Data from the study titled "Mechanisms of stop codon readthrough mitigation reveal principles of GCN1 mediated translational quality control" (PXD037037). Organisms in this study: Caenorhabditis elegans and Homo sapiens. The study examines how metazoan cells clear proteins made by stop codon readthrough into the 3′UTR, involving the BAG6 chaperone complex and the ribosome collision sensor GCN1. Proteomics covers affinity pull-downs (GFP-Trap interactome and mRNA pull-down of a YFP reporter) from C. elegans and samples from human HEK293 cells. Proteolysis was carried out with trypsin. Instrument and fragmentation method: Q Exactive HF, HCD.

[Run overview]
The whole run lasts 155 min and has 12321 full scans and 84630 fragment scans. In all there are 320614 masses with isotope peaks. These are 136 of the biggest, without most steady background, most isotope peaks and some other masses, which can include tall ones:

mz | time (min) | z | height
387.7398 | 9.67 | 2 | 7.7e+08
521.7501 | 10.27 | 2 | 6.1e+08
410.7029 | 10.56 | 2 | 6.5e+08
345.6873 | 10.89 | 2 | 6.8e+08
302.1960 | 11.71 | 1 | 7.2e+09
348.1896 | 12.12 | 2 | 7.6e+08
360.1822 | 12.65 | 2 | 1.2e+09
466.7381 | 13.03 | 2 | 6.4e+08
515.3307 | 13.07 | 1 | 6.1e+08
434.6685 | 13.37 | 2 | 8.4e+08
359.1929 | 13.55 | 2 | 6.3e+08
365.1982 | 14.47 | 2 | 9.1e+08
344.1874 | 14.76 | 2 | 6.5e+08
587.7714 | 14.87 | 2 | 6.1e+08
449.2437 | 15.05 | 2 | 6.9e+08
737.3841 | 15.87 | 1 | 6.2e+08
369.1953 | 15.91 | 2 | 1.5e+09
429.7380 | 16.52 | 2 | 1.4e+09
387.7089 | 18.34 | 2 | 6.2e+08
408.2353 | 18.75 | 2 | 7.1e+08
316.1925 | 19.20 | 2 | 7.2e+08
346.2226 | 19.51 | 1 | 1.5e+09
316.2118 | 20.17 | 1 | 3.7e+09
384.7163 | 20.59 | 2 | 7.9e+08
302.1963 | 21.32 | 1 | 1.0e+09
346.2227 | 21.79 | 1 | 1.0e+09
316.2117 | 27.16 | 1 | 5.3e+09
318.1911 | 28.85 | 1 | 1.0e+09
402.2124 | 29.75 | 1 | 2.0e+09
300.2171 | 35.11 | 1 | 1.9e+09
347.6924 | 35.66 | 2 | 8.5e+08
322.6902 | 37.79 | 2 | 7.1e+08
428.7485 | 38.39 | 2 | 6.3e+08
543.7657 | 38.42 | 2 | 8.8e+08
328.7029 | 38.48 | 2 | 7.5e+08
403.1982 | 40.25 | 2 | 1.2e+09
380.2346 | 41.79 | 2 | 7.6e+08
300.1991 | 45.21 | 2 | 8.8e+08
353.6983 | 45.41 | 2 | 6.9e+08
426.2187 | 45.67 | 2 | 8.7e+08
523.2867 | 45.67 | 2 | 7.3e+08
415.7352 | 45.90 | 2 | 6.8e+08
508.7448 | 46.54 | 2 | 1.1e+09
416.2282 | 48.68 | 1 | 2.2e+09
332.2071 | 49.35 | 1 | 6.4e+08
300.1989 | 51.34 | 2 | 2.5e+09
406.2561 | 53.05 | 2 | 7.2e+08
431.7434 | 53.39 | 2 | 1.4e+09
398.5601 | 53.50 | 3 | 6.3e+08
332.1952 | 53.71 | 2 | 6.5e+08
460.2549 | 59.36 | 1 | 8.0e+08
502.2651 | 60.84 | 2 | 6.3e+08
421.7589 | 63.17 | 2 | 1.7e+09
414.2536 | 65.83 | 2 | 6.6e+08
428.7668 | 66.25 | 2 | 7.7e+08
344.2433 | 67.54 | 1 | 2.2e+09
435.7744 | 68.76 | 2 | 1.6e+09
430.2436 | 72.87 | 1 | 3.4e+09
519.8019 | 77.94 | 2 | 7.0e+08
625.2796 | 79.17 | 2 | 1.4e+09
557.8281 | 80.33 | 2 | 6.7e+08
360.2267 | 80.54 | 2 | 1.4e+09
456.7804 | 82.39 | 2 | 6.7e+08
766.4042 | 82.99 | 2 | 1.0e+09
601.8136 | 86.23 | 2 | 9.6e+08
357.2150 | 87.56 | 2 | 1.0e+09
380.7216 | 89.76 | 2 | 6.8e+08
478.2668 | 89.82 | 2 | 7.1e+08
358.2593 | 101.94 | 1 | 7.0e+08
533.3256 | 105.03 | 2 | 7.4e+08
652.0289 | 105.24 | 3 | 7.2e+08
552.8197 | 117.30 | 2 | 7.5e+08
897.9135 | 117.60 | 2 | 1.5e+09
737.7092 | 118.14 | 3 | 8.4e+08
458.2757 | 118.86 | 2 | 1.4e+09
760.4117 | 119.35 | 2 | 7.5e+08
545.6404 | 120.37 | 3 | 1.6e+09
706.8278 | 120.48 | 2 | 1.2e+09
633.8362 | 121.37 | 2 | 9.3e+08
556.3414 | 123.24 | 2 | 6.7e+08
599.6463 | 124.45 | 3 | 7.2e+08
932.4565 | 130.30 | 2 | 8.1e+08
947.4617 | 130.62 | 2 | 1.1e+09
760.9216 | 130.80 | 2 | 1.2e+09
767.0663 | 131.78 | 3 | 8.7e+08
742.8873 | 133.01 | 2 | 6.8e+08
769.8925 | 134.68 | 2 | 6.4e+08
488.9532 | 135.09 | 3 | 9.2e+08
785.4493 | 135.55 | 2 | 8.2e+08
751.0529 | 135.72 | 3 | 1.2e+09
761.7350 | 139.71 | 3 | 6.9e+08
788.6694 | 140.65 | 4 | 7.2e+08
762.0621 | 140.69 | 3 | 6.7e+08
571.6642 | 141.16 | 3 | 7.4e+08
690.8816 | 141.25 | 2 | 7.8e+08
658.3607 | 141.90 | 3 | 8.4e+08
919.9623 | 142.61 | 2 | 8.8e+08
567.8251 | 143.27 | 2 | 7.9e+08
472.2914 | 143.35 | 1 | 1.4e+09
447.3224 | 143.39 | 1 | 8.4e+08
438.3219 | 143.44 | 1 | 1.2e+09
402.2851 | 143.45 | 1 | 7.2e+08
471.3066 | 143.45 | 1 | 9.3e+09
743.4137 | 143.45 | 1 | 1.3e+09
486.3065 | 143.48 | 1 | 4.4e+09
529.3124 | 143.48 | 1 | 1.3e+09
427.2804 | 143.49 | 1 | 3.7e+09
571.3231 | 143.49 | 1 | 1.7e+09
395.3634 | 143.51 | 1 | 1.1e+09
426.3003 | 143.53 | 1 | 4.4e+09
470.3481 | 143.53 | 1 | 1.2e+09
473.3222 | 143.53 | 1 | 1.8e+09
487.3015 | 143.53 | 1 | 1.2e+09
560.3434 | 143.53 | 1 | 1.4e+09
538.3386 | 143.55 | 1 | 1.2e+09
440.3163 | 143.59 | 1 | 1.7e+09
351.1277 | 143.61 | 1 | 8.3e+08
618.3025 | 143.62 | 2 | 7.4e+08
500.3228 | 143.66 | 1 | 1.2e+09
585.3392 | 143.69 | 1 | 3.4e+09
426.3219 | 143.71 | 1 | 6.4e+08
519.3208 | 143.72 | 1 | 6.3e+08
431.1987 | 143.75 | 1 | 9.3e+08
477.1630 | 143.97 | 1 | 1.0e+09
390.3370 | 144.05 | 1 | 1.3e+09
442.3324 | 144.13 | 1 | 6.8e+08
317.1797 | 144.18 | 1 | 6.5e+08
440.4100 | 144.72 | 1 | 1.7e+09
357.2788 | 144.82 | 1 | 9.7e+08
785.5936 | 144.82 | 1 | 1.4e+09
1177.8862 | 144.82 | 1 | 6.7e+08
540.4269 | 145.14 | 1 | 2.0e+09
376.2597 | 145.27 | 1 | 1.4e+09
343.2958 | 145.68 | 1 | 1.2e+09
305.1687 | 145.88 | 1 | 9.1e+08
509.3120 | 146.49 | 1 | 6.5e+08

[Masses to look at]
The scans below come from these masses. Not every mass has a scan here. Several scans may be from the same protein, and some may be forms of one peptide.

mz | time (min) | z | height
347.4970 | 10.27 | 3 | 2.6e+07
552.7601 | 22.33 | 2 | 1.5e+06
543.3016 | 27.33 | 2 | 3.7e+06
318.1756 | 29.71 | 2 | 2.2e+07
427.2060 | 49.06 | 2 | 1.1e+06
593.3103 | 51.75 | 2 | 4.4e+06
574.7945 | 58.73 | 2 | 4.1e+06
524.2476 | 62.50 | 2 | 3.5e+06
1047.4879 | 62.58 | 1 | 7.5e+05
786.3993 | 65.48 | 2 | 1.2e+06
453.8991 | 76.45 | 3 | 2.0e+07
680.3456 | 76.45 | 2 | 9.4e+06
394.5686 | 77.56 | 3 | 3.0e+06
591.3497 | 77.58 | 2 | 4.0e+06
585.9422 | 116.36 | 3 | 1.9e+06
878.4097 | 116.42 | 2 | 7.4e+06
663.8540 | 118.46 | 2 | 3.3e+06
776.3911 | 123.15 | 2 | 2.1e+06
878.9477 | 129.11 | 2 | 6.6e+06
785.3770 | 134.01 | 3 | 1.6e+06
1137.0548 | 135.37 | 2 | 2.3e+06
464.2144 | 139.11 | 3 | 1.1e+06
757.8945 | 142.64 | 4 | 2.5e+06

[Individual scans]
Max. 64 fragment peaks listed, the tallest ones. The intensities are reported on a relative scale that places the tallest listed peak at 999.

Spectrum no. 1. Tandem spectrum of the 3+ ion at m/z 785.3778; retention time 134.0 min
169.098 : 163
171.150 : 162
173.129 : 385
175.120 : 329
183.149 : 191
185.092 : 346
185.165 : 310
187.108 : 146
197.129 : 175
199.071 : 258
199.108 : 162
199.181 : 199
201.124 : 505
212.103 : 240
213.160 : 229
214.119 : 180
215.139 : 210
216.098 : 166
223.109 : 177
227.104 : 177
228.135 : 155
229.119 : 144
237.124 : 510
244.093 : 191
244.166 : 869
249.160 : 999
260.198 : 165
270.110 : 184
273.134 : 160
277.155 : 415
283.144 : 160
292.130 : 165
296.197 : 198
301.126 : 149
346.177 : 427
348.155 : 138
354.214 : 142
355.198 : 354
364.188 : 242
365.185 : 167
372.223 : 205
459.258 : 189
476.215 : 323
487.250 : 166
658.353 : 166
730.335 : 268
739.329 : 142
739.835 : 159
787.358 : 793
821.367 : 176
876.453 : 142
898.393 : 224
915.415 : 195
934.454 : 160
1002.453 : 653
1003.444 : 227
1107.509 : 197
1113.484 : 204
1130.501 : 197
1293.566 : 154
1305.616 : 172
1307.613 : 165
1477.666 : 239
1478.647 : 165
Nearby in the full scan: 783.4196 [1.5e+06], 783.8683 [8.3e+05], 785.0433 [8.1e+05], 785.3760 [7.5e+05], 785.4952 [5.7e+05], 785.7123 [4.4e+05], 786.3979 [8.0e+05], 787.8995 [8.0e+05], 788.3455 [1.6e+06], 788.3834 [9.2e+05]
Likeliest peptide: YLSIVNWPSYQSQGNEDQPK picked at isotope +1 [99%]
What each peak is:
244.17 → y2
372.22 → y3
487.25 → y4
730.34 → y6
787.36 → y7
915.42 → y8
1002.45 → y9
1130.50 → y10
1293.57 → y11
1477.67 → y13
739.33 → y13++
277.16 → b2
364.19 → b3
876.45 → b7
354.21 → y3-H2O
355.20 → y3-NH3
898.39 → y8-NH3
1113.48 → y10-NH3
346.18 → b3-H2O
459.26 → b4-H2O
249.16 → a2
173.13 → internal LS-CO
185.09 → internal PS
185.17 → internal IV-CO
201.12 → internal LS
213.16 → internal IV
214.12 → internal VN
216.10 → internal QS
244.09 → internal NE
273.13 → internal NW-CO
292.13 → internal YQ
301.13 → internal NW
348.16 → internal PSY
476.22 → internal PSYQ
739.84 → y13++ M+1

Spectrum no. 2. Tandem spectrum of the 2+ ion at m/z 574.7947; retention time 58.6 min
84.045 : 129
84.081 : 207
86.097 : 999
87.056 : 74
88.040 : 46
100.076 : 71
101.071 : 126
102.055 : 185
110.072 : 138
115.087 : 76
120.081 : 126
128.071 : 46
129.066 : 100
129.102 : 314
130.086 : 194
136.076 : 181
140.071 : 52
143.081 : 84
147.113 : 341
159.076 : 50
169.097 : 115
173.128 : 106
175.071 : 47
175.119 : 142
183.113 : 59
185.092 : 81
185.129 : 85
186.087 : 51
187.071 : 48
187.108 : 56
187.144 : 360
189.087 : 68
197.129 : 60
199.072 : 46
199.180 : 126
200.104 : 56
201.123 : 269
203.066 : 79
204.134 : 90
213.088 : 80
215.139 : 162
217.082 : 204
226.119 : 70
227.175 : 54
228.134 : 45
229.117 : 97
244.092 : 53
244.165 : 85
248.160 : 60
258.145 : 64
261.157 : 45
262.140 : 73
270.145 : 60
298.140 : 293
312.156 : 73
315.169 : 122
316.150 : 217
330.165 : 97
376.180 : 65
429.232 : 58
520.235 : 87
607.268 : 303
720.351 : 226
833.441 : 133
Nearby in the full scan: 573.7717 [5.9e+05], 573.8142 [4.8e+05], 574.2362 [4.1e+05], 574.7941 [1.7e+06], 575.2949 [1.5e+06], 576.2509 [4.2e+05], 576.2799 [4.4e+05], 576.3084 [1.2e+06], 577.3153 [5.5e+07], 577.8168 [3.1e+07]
Likeliest peptide: DSILISGSNDK [99%]
What each peak is:
147.11 → y1
262.14 → y2
376.18 → y3
520.24 → y5
607.27 → y6
720.35 → y7
833.44 → y8
203.07 → b2
316.15 → b3
429.23 → b4
129.10 → y1-H2O
130.09 → y1-NH3
298.14 → b3-H2O
88.04 → a1
175.07 → a2
258.15 → internal ISG
84.08 → Imm-K-NH3
86.10 → Imm-L/I
87.06 → Imm-N

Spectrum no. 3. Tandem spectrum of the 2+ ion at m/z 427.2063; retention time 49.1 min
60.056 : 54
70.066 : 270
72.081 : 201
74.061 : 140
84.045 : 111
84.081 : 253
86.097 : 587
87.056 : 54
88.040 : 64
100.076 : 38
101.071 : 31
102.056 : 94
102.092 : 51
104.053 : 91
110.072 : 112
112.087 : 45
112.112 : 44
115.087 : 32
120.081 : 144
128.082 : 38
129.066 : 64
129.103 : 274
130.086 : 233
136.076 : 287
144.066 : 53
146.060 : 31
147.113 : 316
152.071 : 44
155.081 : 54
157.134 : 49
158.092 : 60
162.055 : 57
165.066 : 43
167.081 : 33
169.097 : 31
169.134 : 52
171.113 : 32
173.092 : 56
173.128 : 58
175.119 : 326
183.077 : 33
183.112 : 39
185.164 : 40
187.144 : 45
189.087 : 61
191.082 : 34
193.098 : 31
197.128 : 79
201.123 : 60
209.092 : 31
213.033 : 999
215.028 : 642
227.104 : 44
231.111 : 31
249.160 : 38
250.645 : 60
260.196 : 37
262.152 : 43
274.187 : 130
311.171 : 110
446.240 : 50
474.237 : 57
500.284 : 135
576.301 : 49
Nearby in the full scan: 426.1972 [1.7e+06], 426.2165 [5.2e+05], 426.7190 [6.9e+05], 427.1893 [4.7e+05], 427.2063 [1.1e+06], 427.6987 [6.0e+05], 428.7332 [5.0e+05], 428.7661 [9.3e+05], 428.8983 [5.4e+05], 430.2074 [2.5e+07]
Likeliest peptide: no peptide assigned

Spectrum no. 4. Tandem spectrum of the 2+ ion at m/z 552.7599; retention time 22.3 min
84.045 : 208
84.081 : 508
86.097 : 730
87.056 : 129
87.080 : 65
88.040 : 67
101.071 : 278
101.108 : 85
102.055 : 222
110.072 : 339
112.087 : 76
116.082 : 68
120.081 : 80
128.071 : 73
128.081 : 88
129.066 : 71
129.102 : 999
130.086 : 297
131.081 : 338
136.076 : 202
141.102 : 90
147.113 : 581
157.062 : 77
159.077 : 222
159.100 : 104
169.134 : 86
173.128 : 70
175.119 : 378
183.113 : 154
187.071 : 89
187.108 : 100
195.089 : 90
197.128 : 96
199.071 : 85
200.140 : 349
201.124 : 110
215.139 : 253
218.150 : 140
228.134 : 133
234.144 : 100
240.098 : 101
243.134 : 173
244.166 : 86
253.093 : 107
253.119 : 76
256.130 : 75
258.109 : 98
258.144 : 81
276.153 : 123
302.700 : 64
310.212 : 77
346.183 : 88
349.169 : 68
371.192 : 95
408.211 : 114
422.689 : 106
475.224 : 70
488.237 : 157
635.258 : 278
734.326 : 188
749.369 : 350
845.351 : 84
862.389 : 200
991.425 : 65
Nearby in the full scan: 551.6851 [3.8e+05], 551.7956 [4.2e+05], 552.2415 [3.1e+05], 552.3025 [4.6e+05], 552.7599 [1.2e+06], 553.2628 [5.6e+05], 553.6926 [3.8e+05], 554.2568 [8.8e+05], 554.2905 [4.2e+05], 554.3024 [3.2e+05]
Likeliest peptide: IEQVC[Carbamidomethyl]ENGR [99%]
What each peak is:
175.12 → y1
346.18 → y3
475.22 → y4
635.26 → y5
734.33 → y6
862.39 → y7
991.43 → y8
243.13 → b2
371.19 → b3
845.35 → y7-NH3
422.69 → y7-H2O++
215.14 → a2
84.05 → Imm-E-H2O
86.10 → Imm-L/I
87.06 → Imm-N
101.07 → Imm-Q
102.06 → Imm-E
112.09 → Imm-R-NH3

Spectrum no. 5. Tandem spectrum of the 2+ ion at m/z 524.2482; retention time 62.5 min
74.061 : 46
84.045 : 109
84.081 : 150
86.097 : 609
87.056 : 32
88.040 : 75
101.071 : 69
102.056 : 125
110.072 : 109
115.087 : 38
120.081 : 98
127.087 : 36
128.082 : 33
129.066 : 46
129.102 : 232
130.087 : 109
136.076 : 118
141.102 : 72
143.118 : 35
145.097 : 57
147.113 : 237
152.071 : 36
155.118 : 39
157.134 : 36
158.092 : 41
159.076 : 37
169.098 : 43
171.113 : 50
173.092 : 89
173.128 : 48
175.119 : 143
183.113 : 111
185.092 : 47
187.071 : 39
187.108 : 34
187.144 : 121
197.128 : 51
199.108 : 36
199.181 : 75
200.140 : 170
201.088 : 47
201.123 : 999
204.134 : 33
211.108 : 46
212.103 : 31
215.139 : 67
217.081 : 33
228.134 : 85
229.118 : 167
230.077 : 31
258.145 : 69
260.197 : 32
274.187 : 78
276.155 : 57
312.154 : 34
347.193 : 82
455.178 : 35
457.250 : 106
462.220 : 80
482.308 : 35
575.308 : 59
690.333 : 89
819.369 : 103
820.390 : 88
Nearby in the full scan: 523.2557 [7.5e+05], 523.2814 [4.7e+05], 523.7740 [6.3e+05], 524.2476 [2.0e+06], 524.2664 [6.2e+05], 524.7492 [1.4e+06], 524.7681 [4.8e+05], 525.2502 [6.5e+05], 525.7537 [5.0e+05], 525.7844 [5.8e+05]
Likeliest peptide: DLEDLDAEK [99%]
What each peak is:
147.11 → y1
276.16 → y2
347.19 → y3
462.22 → y4
575.31 → y5
690.33 → y6
819.37 → y7
229.12 → b2
129.10 → y1-H2O
130.09 → y1-NH3
258.15 → y2-H2O
211.11 → b2-H2O
455.18 → b4-H2O
88.04 → a1
201.12 → a2
159.08 → internal DA-CO
173.09 → internal AE-CO
187.07 → internal DA
201.09 → internal AE
84.05 → Imm-E-H2O
84.08 → Imm-K-NH3
86.10 → Imm-L/I
102.06 → Imm-E

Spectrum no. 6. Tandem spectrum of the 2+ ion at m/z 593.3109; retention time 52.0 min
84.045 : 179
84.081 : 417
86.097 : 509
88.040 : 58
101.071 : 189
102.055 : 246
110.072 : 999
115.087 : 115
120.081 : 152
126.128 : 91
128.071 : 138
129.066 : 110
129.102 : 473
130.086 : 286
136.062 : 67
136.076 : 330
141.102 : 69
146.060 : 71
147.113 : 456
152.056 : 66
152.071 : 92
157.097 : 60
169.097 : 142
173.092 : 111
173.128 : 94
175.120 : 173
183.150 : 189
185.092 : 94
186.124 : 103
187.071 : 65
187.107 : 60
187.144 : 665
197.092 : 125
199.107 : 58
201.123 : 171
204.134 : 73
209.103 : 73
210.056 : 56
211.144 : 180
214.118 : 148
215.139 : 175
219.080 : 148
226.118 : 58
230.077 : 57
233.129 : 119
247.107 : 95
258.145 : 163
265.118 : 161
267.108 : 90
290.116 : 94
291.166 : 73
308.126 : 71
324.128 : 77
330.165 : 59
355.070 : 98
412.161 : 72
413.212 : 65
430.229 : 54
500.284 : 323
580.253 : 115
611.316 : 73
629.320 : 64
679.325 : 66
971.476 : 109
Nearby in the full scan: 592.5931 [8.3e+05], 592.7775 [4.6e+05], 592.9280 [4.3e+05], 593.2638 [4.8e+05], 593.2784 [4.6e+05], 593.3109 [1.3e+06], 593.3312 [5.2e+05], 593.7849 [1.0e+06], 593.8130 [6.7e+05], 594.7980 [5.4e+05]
Likeliest peptide: TLDNLEPAGQK [99%]
What each peak is:
147.11 → y1
500.28 → y5
629.32 → y6
971.48 → y9
215.14 → b2
330.17 → b3
129.10 → y1-H2O
130.09 → y1-NH3
258.15 → y2-NH3
611.32 → y6-H2O
187.14 → a2
226.12 → internal PAG
84.05 → Imm-E-H2O
84.08 → Imm-K-NH3
86.10 → Imm-L/I
88.04 → Imm-D
101.07 → Imm-Q
102.06 → Imm-E

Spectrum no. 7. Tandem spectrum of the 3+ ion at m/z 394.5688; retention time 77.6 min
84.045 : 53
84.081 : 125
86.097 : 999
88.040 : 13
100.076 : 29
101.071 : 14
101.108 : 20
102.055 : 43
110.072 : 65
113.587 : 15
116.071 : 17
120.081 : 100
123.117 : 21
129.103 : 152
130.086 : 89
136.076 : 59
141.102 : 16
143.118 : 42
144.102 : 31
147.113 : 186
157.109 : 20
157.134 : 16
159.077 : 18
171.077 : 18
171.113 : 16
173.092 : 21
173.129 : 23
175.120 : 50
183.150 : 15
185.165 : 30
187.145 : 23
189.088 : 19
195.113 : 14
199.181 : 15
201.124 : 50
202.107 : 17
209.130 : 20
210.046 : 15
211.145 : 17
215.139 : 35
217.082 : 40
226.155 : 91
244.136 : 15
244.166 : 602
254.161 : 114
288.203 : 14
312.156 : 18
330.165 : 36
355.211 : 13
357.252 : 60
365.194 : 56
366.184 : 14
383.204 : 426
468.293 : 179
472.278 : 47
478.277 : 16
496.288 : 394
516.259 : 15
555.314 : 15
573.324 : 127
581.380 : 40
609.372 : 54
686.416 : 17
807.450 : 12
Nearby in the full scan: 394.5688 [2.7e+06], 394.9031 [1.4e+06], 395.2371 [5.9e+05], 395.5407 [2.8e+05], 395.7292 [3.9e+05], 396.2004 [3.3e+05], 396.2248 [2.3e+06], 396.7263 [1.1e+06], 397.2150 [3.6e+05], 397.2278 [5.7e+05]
Likeliest peptide: RPELITDIPK [99%]
What each peak is:
147.11 → y1
244.17 → y2
357.25 → y3
472.28 → y4
573.32 → y5
254.16 → b2
383.20 → b3
496.29 → b4
609.37 → b5
129.10 → y1-H2O
130.09 → y1-NH3
226.16 → y2-H2O
555.31 → y5-H2O
365.19 → b3-H2O
478.28 → b4-H2O
355.21 → a3
468.29 → a4
581.38 → a5
183.15 → internal IP-CO
187.15 → internal IT-CO
189.09 → internal TD-CO
211.15 → internal IP
215.14 → internal IT
217.08 → internal TD
312.16 → internal ITD-H2O
330.17 → internal ITD
84.05 → Imm-E-H2O
84.08 → Imm-K-NH3
86.10 → Imm-L/I
88.04 → Imm-D
101.11 → Imm-K
102.06 → Imm-E

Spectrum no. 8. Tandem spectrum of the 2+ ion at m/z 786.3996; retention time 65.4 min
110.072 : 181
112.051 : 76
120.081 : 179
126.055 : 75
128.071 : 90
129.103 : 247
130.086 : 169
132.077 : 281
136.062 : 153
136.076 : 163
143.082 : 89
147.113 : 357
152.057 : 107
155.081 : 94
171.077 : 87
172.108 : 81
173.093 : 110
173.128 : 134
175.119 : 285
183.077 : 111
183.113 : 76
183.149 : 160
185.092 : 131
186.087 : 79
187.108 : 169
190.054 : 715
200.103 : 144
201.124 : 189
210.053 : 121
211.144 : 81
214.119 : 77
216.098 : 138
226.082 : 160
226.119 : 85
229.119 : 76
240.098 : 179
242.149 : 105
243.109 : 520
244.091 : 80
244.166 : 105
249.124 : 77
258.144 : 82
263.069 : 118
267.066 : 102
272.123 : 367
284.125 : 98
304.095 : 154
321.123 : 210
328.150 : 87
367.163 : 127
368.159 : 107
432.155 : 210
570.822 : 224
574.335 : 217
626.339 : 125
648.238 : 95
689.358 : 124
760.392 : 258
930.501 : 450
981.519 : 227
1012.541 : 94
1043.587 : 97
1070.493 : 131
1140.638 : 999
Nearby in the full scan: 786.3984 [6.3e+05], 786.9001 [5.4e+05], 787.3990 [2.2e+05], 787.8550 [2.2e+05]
Likeliest peptide: [Acetyl]-M[Oxidation]NQPIGIADSSRPK [99%]
What each peak is:
147.11 → y1
244.17 → y2
574.34 → y5
689.36 → y6
760.39 → y7
930.50 → y9
1043.59 → y10
1140.64 → y11
570.82 → y11++
190.05 → b1
304.10 → b2
432.16 → b3
129.10 → y1-H2O
130.09 → y1-NH3
626.34 → y12-NH3++
240.10 → b2-CH4SO
368.16 → b3-CH4SO
242.15 → internal GIA

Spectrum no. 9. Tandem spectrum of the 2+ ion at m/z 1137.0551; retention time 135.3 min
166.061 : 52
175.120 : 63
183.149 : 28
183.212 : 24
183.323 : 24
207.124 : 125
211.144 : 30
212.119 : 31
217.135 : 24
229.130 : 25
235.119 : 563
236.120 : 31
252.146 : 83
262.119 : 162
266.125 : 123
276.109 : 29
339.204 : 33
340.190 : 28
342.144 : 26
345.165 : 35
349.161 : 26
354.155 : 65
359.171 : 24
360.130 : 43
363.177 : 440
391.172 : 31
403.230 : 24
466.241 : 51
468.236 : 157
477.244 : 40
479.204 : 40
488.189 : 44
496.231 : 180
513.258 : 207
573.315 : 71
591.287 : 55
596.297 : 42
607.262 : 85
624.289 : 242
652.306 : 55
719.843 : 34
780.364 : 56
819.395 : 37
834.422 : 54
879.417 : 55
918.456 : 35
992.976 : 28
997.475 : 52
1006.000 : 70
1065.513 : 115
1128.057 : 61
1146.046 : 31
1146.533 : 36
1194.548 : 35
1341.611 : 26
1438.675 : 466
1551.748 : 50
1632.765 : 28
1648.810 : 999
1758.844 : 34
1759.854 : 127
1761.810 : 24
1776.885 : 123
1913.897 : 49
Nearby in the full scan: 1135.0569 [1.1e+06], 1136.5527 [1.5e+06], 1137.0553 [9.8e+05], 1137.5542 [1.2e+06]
Likeliest peptide: FNPHQPIPFEWVQGEQYR picked at isotope +1 [99%]
What each peak is:
175.12 → y1
466.24 → y3
652.31 → y5
780.36 → y6
879.42 → y7
1065.51 → y8
1194.55 → y9
1341.61 → y10
1438.68 → y11
719.84 → y11++
1551.75 → y12
1648.81 → y13
1776.89 → y14
1913.90 → y15
1006.00 → y16++
262.12 → b2
359.17 → b3
496.23 → b4
624.29 → b5
834.42 → b7
1758.84 → y14-H2O
1759.85 → y14-NH3
997.48 → y16-NH3++
342.14 → b3-NH3
479.20 → b4-NH3
607.26 → b5-NH3
468.24 → a4
596.30 → a5
183.15 → internal PI-CO
207.12 → internal PH-CO
211.14 → internal PI
235.12 → internal PH
266.13 → internal HQ
339.20 → internal QPI
349.16 → internal NPH
363.18 → internal PHQ
573.32 → internal PHQPI
236.12 → internal PH M+1

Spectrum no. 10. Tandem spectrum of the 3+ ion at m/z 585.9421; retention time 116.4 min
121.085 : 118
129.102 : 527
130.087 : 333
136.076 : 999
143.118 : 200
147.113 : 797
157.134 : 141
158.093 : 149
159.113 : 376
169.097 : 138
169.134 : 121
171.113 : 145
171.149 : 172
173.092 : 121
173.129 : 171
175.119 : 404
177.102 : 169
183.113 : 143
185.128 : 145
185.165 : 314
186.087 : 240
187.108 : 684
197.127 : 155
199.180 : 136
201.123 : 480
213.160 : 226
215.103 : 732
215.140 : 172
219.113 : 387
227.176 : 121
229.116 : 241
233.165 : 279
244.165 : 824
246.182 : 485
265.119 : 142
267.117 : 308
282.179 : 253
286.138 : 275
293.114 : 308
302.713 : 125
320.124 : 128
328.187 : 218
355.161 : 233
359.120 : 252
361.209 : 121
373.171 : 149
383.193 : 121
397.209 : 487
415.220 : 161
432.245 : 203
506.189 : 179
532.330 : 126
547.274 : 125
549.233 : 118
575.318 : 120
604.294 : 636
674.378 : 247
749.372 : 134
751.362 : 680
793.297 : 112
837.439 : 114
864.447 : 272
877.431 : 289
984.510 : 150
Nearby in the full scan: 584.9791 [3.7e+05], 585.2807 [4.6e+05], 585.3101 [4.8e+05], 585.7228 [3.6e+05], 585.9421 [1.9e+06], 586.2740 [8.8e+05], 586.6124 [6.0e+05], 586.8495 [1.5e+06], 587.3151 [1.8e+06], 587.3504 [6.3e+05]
Likeliest peptide: YEANADEVLFGDADVK [99%]
What each peak is:
147.11 → y1
246.18 → y2
361.21 → y3
432.25 → y4
547.27 → y5
604.29 → y6
751.36 → y7
864.45 → y8
293.11 → b2
549.23 → b5
793.30 → b7
129.10 → y1-H2O
130.09 → y1-NH3
415.22 → y4-NH3
265.12 → a2
286.14 → internal ADV
320.12 → internal FGD
359.12 → internal GDAD
136.08 → Imm-Y

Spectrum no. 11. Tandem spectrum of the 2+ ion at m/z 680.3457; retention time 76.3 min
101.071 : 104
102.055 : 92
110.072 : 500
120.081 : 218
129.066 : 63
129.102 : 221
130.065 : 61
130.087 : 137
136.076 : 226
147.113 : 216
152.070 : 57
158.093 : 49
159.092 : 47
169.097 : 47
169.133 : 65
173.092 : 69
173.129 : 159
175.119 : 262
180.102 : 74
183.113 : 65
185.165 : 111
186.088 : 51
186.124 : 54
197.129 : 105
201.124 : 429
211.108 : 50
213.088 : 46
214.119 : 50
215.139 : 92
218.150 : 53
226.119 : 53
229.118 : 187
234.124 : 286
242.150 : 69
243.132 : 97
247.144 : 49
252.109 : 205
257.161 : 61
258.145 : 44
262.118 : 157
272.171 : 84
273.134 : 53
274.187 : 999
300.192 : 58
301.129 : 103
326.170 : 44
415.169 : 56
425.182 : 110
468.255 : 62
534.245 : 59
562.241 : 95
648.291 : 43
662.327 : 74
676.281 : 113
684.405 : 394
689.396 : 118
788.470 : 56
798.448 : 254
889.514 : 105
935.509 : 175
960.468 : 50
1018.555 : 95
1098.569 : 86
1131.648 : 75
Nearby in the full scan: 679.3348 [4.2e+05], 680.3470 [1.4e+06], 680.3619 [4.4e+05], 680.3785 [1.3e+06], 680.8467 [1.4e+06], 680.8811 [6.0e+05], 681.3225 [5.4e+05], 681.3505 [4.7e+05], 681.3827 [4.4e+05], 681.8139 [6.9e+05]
Likeliest peptide: NFYHNPVVDVR [99%]
What each peak is:
175.12 → y1
274.19 → y2
684.41 → y6
798.45 → y7
935.51 → y8
468.26 → y8++
1098.57 → y9
262.12 → b2
425.18 → b3
562.24 → b4
676.28 → b5
158.09 → y1-NH3
257.16 → y2-NH3
234.12 → a2
534.25 → a4
648.29 → a5
169.13 → internal PV-CO
197.13 → internal PV
252.11 → internal HN
273.13 → internal YH-CO
301.13 → internal YH
415.17 → internal YHN
110.07 → Imm-H
120.08 → Imm-F
136.08 → Imm-Y

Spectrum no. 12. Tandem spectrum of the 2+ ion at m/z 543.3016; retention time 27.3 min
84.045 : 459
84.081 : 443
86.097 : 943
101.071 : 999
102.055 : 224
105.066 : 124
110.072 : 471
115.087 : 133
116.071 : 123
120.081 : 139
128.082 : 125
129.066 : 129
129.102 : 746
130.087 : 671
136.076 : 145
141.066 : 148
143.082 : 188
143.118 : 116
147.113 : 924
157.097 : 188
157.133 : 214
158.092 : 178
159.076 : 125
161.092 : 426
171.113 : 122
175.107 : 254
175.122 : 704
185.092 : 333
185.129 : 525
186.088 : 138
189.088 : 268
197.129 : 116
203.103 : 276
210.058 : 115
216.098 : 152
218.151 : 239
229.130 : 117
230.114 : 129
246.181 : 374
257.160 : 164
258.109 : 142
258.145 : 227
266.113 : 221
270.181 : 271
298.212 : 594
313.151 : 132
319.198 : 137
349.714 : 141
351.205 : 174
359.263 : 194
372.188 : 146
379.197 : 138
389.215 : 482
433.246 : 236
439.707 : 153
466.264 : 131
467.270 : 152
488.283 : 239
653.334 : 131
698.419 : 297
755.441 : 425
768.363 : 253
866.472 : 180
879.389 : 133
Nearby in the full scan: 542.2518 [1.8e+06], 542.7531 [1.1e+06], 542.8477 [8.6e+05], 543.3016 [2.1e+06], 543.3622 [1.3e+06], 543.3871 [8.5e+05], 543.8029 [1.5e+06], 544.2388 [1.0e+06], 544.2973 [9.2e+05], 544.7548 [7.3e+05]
Likeliest peptide: TTQGPLVNQK [99%]
What each peak is:
147.11 → y1
389.22 → y3
488.28 → y4
698.42 → y6
349.71 → y6++
755.44 → y7
203.10 → b2
129.10 → y1-H2O
130.09 → y1-NH3
257.16 → y2-H2O
258.15 → y2-NH3
372.19 → y3-NH3
866.47 → y8-NH3
185.09 → b2-H2O
313.15 → b3-H2O
175.11 → a2
84.05 → Imm-Q-NH3
84.08 → Imm-K-NH3
86.10 → Imm-L/I
101.07 → Imm-Q

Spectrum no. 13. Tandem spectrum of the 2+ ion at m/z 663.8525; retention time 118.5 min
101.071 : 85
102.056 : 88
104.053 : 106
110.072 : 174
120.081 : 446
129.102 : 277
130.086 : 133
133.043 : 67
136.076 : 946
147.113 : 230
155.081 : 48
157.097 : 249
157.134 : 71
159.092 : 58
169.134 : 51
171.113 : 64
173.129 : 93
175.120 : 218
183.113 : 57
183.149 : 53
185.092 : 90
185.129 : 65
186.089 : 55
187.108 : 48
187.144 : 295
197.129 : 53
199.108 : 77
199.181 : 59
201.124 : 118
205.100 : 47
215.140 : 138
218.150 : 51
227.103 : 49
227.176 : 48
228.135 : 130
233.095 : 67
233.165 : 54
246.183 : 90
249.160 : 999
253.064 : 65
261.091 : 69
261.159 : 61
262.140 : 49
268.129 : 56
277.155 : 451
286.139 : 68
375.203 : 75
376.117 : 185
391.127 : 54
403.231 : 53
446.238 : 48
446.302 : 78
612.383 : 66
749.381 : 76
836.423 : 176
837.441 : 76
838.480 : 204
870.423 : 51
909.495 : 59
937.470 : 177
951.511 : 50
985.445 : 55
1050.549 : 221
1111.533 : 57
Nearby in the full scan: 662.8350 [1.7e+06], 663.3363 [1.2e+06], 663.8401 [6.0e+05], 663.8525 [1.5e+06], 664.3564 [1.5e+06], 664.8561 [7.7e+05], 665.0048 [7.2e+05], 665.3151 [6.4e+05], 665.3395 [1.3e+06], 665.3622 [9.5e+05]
Likeliest peptide: YILTSGMDSIVK [99%]
What each peak is:
147.11 → y1
246.18 → y2
446.30 → y4
749.38 → y7
375.20 → y7++
836.42 → y8
937.47 → y9
1050.55 → y10
277.16 → b2
129.10 → y1-H2O
130.09 → y1-NH3
249.16 → a2
173.13 → internal SI-CO
183.11 → internal SI-H2O
187.14 → internal LT-CO
197.13 → internal LT-H2O
199.18 → internal IL-CO
201.12 → internal SI
215.14 → internal LT
227.18 → internal IL
391.13 → internal SGMD
104.05 → Imm-M
136.08 → Imm-Y

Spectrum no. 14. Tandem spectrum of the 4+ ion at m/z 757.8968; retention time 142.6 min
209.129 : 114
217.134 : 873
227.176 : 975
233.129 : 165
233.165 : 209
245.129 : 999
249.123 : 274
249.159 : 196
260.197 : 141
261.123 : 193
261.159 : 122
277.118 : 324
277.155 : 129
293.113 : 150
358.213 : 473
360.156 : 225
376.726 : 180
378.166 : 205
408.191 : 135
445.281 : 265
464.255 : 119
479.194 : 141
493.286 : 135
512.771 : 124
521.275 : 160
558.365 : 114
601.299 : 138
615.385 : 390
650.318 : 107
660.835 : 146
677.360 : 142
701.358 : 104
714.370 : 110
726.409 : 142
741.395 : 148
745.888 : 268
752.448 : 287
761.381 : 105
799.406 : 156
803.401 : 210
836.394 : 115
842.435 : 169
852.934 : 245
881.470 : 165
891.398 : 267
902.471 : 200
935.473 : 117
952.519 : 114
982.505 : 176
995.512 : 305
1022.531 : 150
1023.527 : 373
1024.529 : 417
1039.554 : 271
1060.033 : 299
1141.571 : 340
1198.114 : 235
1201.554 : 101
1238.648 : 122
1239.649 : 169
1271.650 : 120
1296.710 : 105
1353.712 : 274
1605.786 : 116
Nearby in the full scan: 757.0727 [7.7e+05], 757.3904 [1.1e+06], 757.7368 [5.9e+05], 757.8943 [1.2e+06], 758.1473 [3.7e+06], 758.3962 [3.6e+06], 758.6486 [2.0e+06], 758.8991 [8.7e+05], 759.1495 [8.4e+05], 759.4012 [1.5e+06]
Likeliest peptide: LLYPFLYEWVVDHGGSISAEHGIGQLK [99%]
What each peak is:
260.20 → y2
445.28 → y4
558.37 → y5
615.39 → y6
752.45 → y7
376.73 → y7++
881.47 → y8
952.52 → y9
1239.65 → y12
1296.71 → y13
1353.71 → y14
677.36 → y14++
745.89 → y15++
1605.79 → y16
803.40 → y16++
852.93 → y17++
902.47 → y18++
1060.03 → y20++
1141.57 → y21++
761.38 → y21+++
1198.11 → y22++
1271.65 → y23++
227.18 → b2
1039.55 → b8
995.51 → b17++
1022.53 → y10-NH3
217.13 → internal PF-CO
233.13 → internal YP-CO
233.17 → internal FL-CO
245.13 → internal PF
249.16 → internal LY-CO
261.12 → internal YP
261.16 → internal FL
277.16 → internal LY
293.11 → internal YE
358.21 → internal PFL
408.19 → internal YPF
479.19 → internal YEW
521.28 → internal LYPF
650.32 → internal PFLYE
836.39 → internal PFLYEW

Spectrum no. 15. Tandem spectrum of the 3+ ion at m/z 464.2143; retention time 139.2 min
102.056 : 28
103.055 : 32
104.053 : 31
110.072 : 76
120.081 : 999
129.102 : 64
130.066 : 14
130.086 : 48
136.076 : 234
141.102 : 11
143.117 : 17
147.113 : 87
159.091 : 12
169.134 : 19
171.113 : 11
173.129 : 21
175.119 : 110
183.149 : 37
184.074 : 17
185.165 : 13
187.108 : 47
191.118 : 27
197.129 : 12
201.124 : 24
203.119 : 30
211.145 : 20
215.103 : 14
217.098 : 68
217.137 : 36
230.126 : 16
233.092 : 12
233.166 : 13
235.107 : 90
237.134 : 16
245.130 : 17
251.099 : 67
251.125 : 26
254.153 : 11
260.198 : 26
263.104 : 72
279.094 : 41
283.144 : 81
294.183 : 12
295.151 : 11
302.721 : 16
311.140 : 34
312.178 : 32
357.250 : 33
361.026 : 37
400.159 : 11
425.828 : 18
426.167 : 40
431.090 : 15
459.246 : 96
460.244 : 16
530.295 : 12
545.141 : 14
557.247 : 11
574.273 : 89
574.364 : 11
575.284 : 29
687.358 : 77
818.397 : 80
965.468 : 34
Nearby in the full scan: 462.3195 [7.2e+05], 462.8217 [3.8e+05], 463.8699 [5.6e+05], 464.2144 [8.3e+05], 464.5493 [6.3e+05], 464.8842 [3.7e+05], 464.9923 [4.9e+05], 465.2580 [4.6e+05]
Likeliest peptide: FDYFMIDFHR [99%]
What each peak is:
175.12 → y1
312.18 → y2
459.25 → y3
230.13 → y3++
574.27 → y4
687.36 → y5
818.40 → y6
965.47 → y7
263.10 → b2
426.17 → b3
295.15 → y2-NH3
557.25 → y4-NH3
235.11 → a2
217.14 → internal MI-CO
245.13 → internal MI
283.14 → internal YF-CO
311.14 → internal YF
400.16 → internal DFH
104.05 → Imm-M
110.07 → Imm-H
120.08 → Imm-F
136.08 → Imm-Y

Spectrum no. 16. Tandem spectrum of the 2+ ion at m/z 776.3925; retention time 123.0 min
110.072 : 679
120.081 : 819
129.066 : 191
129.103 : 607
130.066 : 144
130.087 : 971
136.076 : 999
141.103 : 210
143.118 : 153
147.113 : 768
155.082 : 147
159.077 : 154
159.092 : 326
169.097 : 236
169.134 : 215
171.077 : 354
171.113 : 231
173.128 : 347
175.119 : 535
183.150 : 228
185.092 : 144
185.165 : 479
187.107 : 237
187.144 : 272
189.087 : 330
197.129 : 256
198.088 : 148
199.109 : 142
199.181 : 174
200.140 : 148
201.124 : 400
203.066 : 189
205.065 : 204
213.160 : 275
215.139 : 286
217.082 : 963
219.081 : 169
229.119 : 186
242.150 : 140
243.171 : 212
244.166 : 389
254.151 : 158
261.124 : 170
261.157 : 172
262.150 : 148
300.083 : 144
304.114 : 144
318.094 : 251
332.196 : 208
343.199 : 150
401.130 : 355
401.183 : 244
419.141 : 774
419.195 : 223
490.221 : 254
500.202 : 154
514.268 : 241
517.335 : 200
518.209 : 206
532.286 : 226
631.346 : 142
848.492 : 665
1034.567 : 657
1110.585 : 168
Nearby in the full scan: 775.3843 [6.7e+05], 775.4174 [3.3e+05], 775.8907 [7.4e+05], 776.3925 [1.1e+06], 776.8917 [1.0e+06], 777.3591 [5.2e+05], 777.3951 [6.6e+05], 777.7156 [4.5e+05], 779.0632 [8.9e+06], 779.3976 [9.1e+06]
Likeliest peptide: TDSDVWAPYGTIVK [99%]
What each peak is:
147.11 → y1
517.34 → y5
848.49 → y8
1034.57 → y9
217.08 → b2
304.11 → b3
419.14 → b4
518.21 → b5
129.10 → y1-H2O
130.09 → y1-NH3
401.13 → b4-H2O
500.20 → b5-H2O
189.09 → a2
300.08 → internal DSD-H2O
318.09 → internal DSD
401.18 → internal DVW
419.20 → internal PYGT
631.35 → internal PYGTIV
136.08 → Imm-Y
159.09 → Imm-W

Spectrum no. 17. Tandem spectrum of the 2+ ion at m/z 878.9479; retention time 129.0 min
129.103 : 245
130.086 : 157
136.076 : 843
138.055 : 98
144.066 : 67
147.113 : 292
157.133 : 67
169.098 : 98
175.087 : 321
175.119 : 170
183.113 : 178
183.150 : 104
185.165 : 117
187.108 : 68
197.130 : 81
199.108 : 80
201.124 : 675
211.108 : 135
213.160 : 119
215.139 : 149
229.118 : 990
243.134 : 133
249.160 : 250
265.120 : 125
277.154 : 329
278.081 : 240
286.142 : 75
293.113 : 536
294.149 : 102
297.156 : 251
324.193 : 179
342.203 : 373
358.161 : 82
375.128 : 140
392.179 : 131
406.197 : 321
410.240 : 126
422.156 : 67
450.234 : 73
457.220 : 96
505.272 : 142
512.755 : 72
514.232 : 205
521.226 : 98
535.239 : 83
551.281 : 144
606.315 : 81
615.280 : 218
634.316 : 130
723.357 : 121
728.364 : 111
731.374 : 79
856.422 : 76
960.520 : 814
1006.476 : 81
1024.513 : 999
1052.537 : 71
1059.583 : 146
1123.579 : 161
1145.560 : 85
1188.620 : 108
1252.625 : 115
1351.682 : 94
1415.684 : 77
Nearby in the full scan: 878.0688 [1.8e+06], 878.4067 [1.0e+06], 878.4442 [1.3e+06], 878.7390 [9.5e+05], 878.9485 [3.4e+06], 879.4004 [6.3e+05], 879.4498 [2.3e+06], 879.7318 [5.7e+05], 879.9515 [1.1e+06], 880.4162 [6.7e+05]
Likeliest peptide: EVLYEVPAQLTGYM[Oxidation]K [99%]
What each peak is:
147.11 → y1
294.15 → y2
514.23 → y4
615.28 → y5
728.36 → y6
856.42 → y7
1024.51 → y9
512.76 → y9++
1123.58 → y10
1252.63 → y11
1415.68 → y12
229.12 → b2
342.20 → b3
505.27 → b4
129.10 → y1-H2O
130.09 → y1-NH3
450.23 → y4-CH4SO
551.28 → y5-CH4SO
960.52 → y9-CH4SO
1059.58 → y10-CH4SO
1188.62 → y11-CH4SO
1351.68 → y12-CH4SO
211.11 → b2-H2O
324.19 → b3-H2O
201.12 → a2
169.10 → internal PA
185.17 → internal VL-CO
197.13 → internal VP
213.16 → internal VL
215.14 → internal LT
249.16 → internal LY-CO
265.12 → internal YE-CO
277.15 → internal LY
293.11 → internal YE
297.16 → internal PAQ
392.18 → internal YEV
406.20 → internal LYE
410.24 → internal PAQL
136.08 → Imm-Y

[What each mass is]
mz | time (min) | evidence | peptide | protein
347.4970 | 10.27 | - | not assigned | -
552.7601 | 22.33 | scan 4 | IEQVC[Carbamidomethyl]ENGR | edc-4
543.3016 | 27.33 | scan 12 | TTQGPLVNQK | alh-7
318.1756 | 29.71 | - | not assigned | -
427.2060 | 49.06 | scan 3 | not assigned | -
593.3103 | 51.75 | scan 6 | TLDNLEPAGQK | ugt-62
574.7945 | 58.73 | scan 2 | DSILISGSNDK | cpf-1
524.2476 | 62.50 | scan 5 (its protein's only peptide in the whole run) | DLEDLDAEK | mrpl-54 (rests on one peptide)
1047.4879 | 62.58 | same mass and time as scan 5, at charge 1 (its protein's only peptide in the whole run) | DLEDLDAEK | mrpl-54 (rests on one peptide)
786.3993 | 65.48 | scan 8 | [Acetyl]-M[Oxidation]NQPIGIADSSRPK | nra-1
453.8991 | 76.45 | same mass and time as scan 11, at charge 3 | NFYHNPVVDVR | uaf-2
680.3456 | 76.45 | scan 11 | NFYHNPVVDVR | uaf-2
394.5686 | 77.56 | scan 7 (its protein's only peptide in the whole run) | RPELITDIPK | immp-2 (rests on one peptide)
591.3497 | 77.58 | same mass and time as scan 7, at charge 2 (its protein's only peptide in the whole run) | RPELITDIPK | immp-2 (rests on one peptide)
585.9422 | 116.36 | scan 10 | YEANADEVLFGDADVK | pqn-52
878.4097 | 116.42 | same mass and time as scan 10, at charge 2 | YEANADEVLFGDADVK | pqn-52
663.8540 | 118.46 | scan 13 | YILTSGMDSIVK | cpf-1
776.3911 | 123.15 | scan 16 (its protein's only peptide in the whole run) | TDSDVWAPYGTIVK | fut-6 (rests on one peptide)
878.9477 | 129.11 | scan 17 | EVLYEVPAQLTGYM[Oxidation]K | nra-1
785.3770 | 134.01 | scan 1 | YLSIVNWPSYQSQGNEDQPK picked at isotope +1 | edc-4
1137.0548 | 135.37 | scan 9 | FNPHQPIPFEWVQGEQYR picked at isotope +1 | pqn-52
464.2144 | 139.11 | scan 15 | FDYFMIDFHR | mrpl-2
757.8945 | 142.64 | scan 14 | LLYPFLYEWVVDHGGSISAEHGIGQLK | dhgd-1

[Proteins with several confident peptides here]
- Scans 1 and 4: 2 peptides of FHA domain-containing protein (edc-4, A0A8S4QCB9). These scans cover residues 150-169 and 576-584 of its 845 residues.
- Scans 2 and 13: 2 peptides of Cleavage stimulation factor 50 kDa subunit (cpf-1, Q19864). These scans cover residues 182-192 and 317-328 of its 430 residues.
- Scans 8 and 17: 2 peptides of Nicotinic receptor-associated protein 1 (nra-1, Q9XUB9). These scans cover residues 1-14 and 560-574 of its 634 residues.
- Scans 9 and 10: 2 peptides of DUF1080 domain-containing protein (pqn-52, H2L044). These scans cover residues 153-170 and 185-200 of its 252 residues.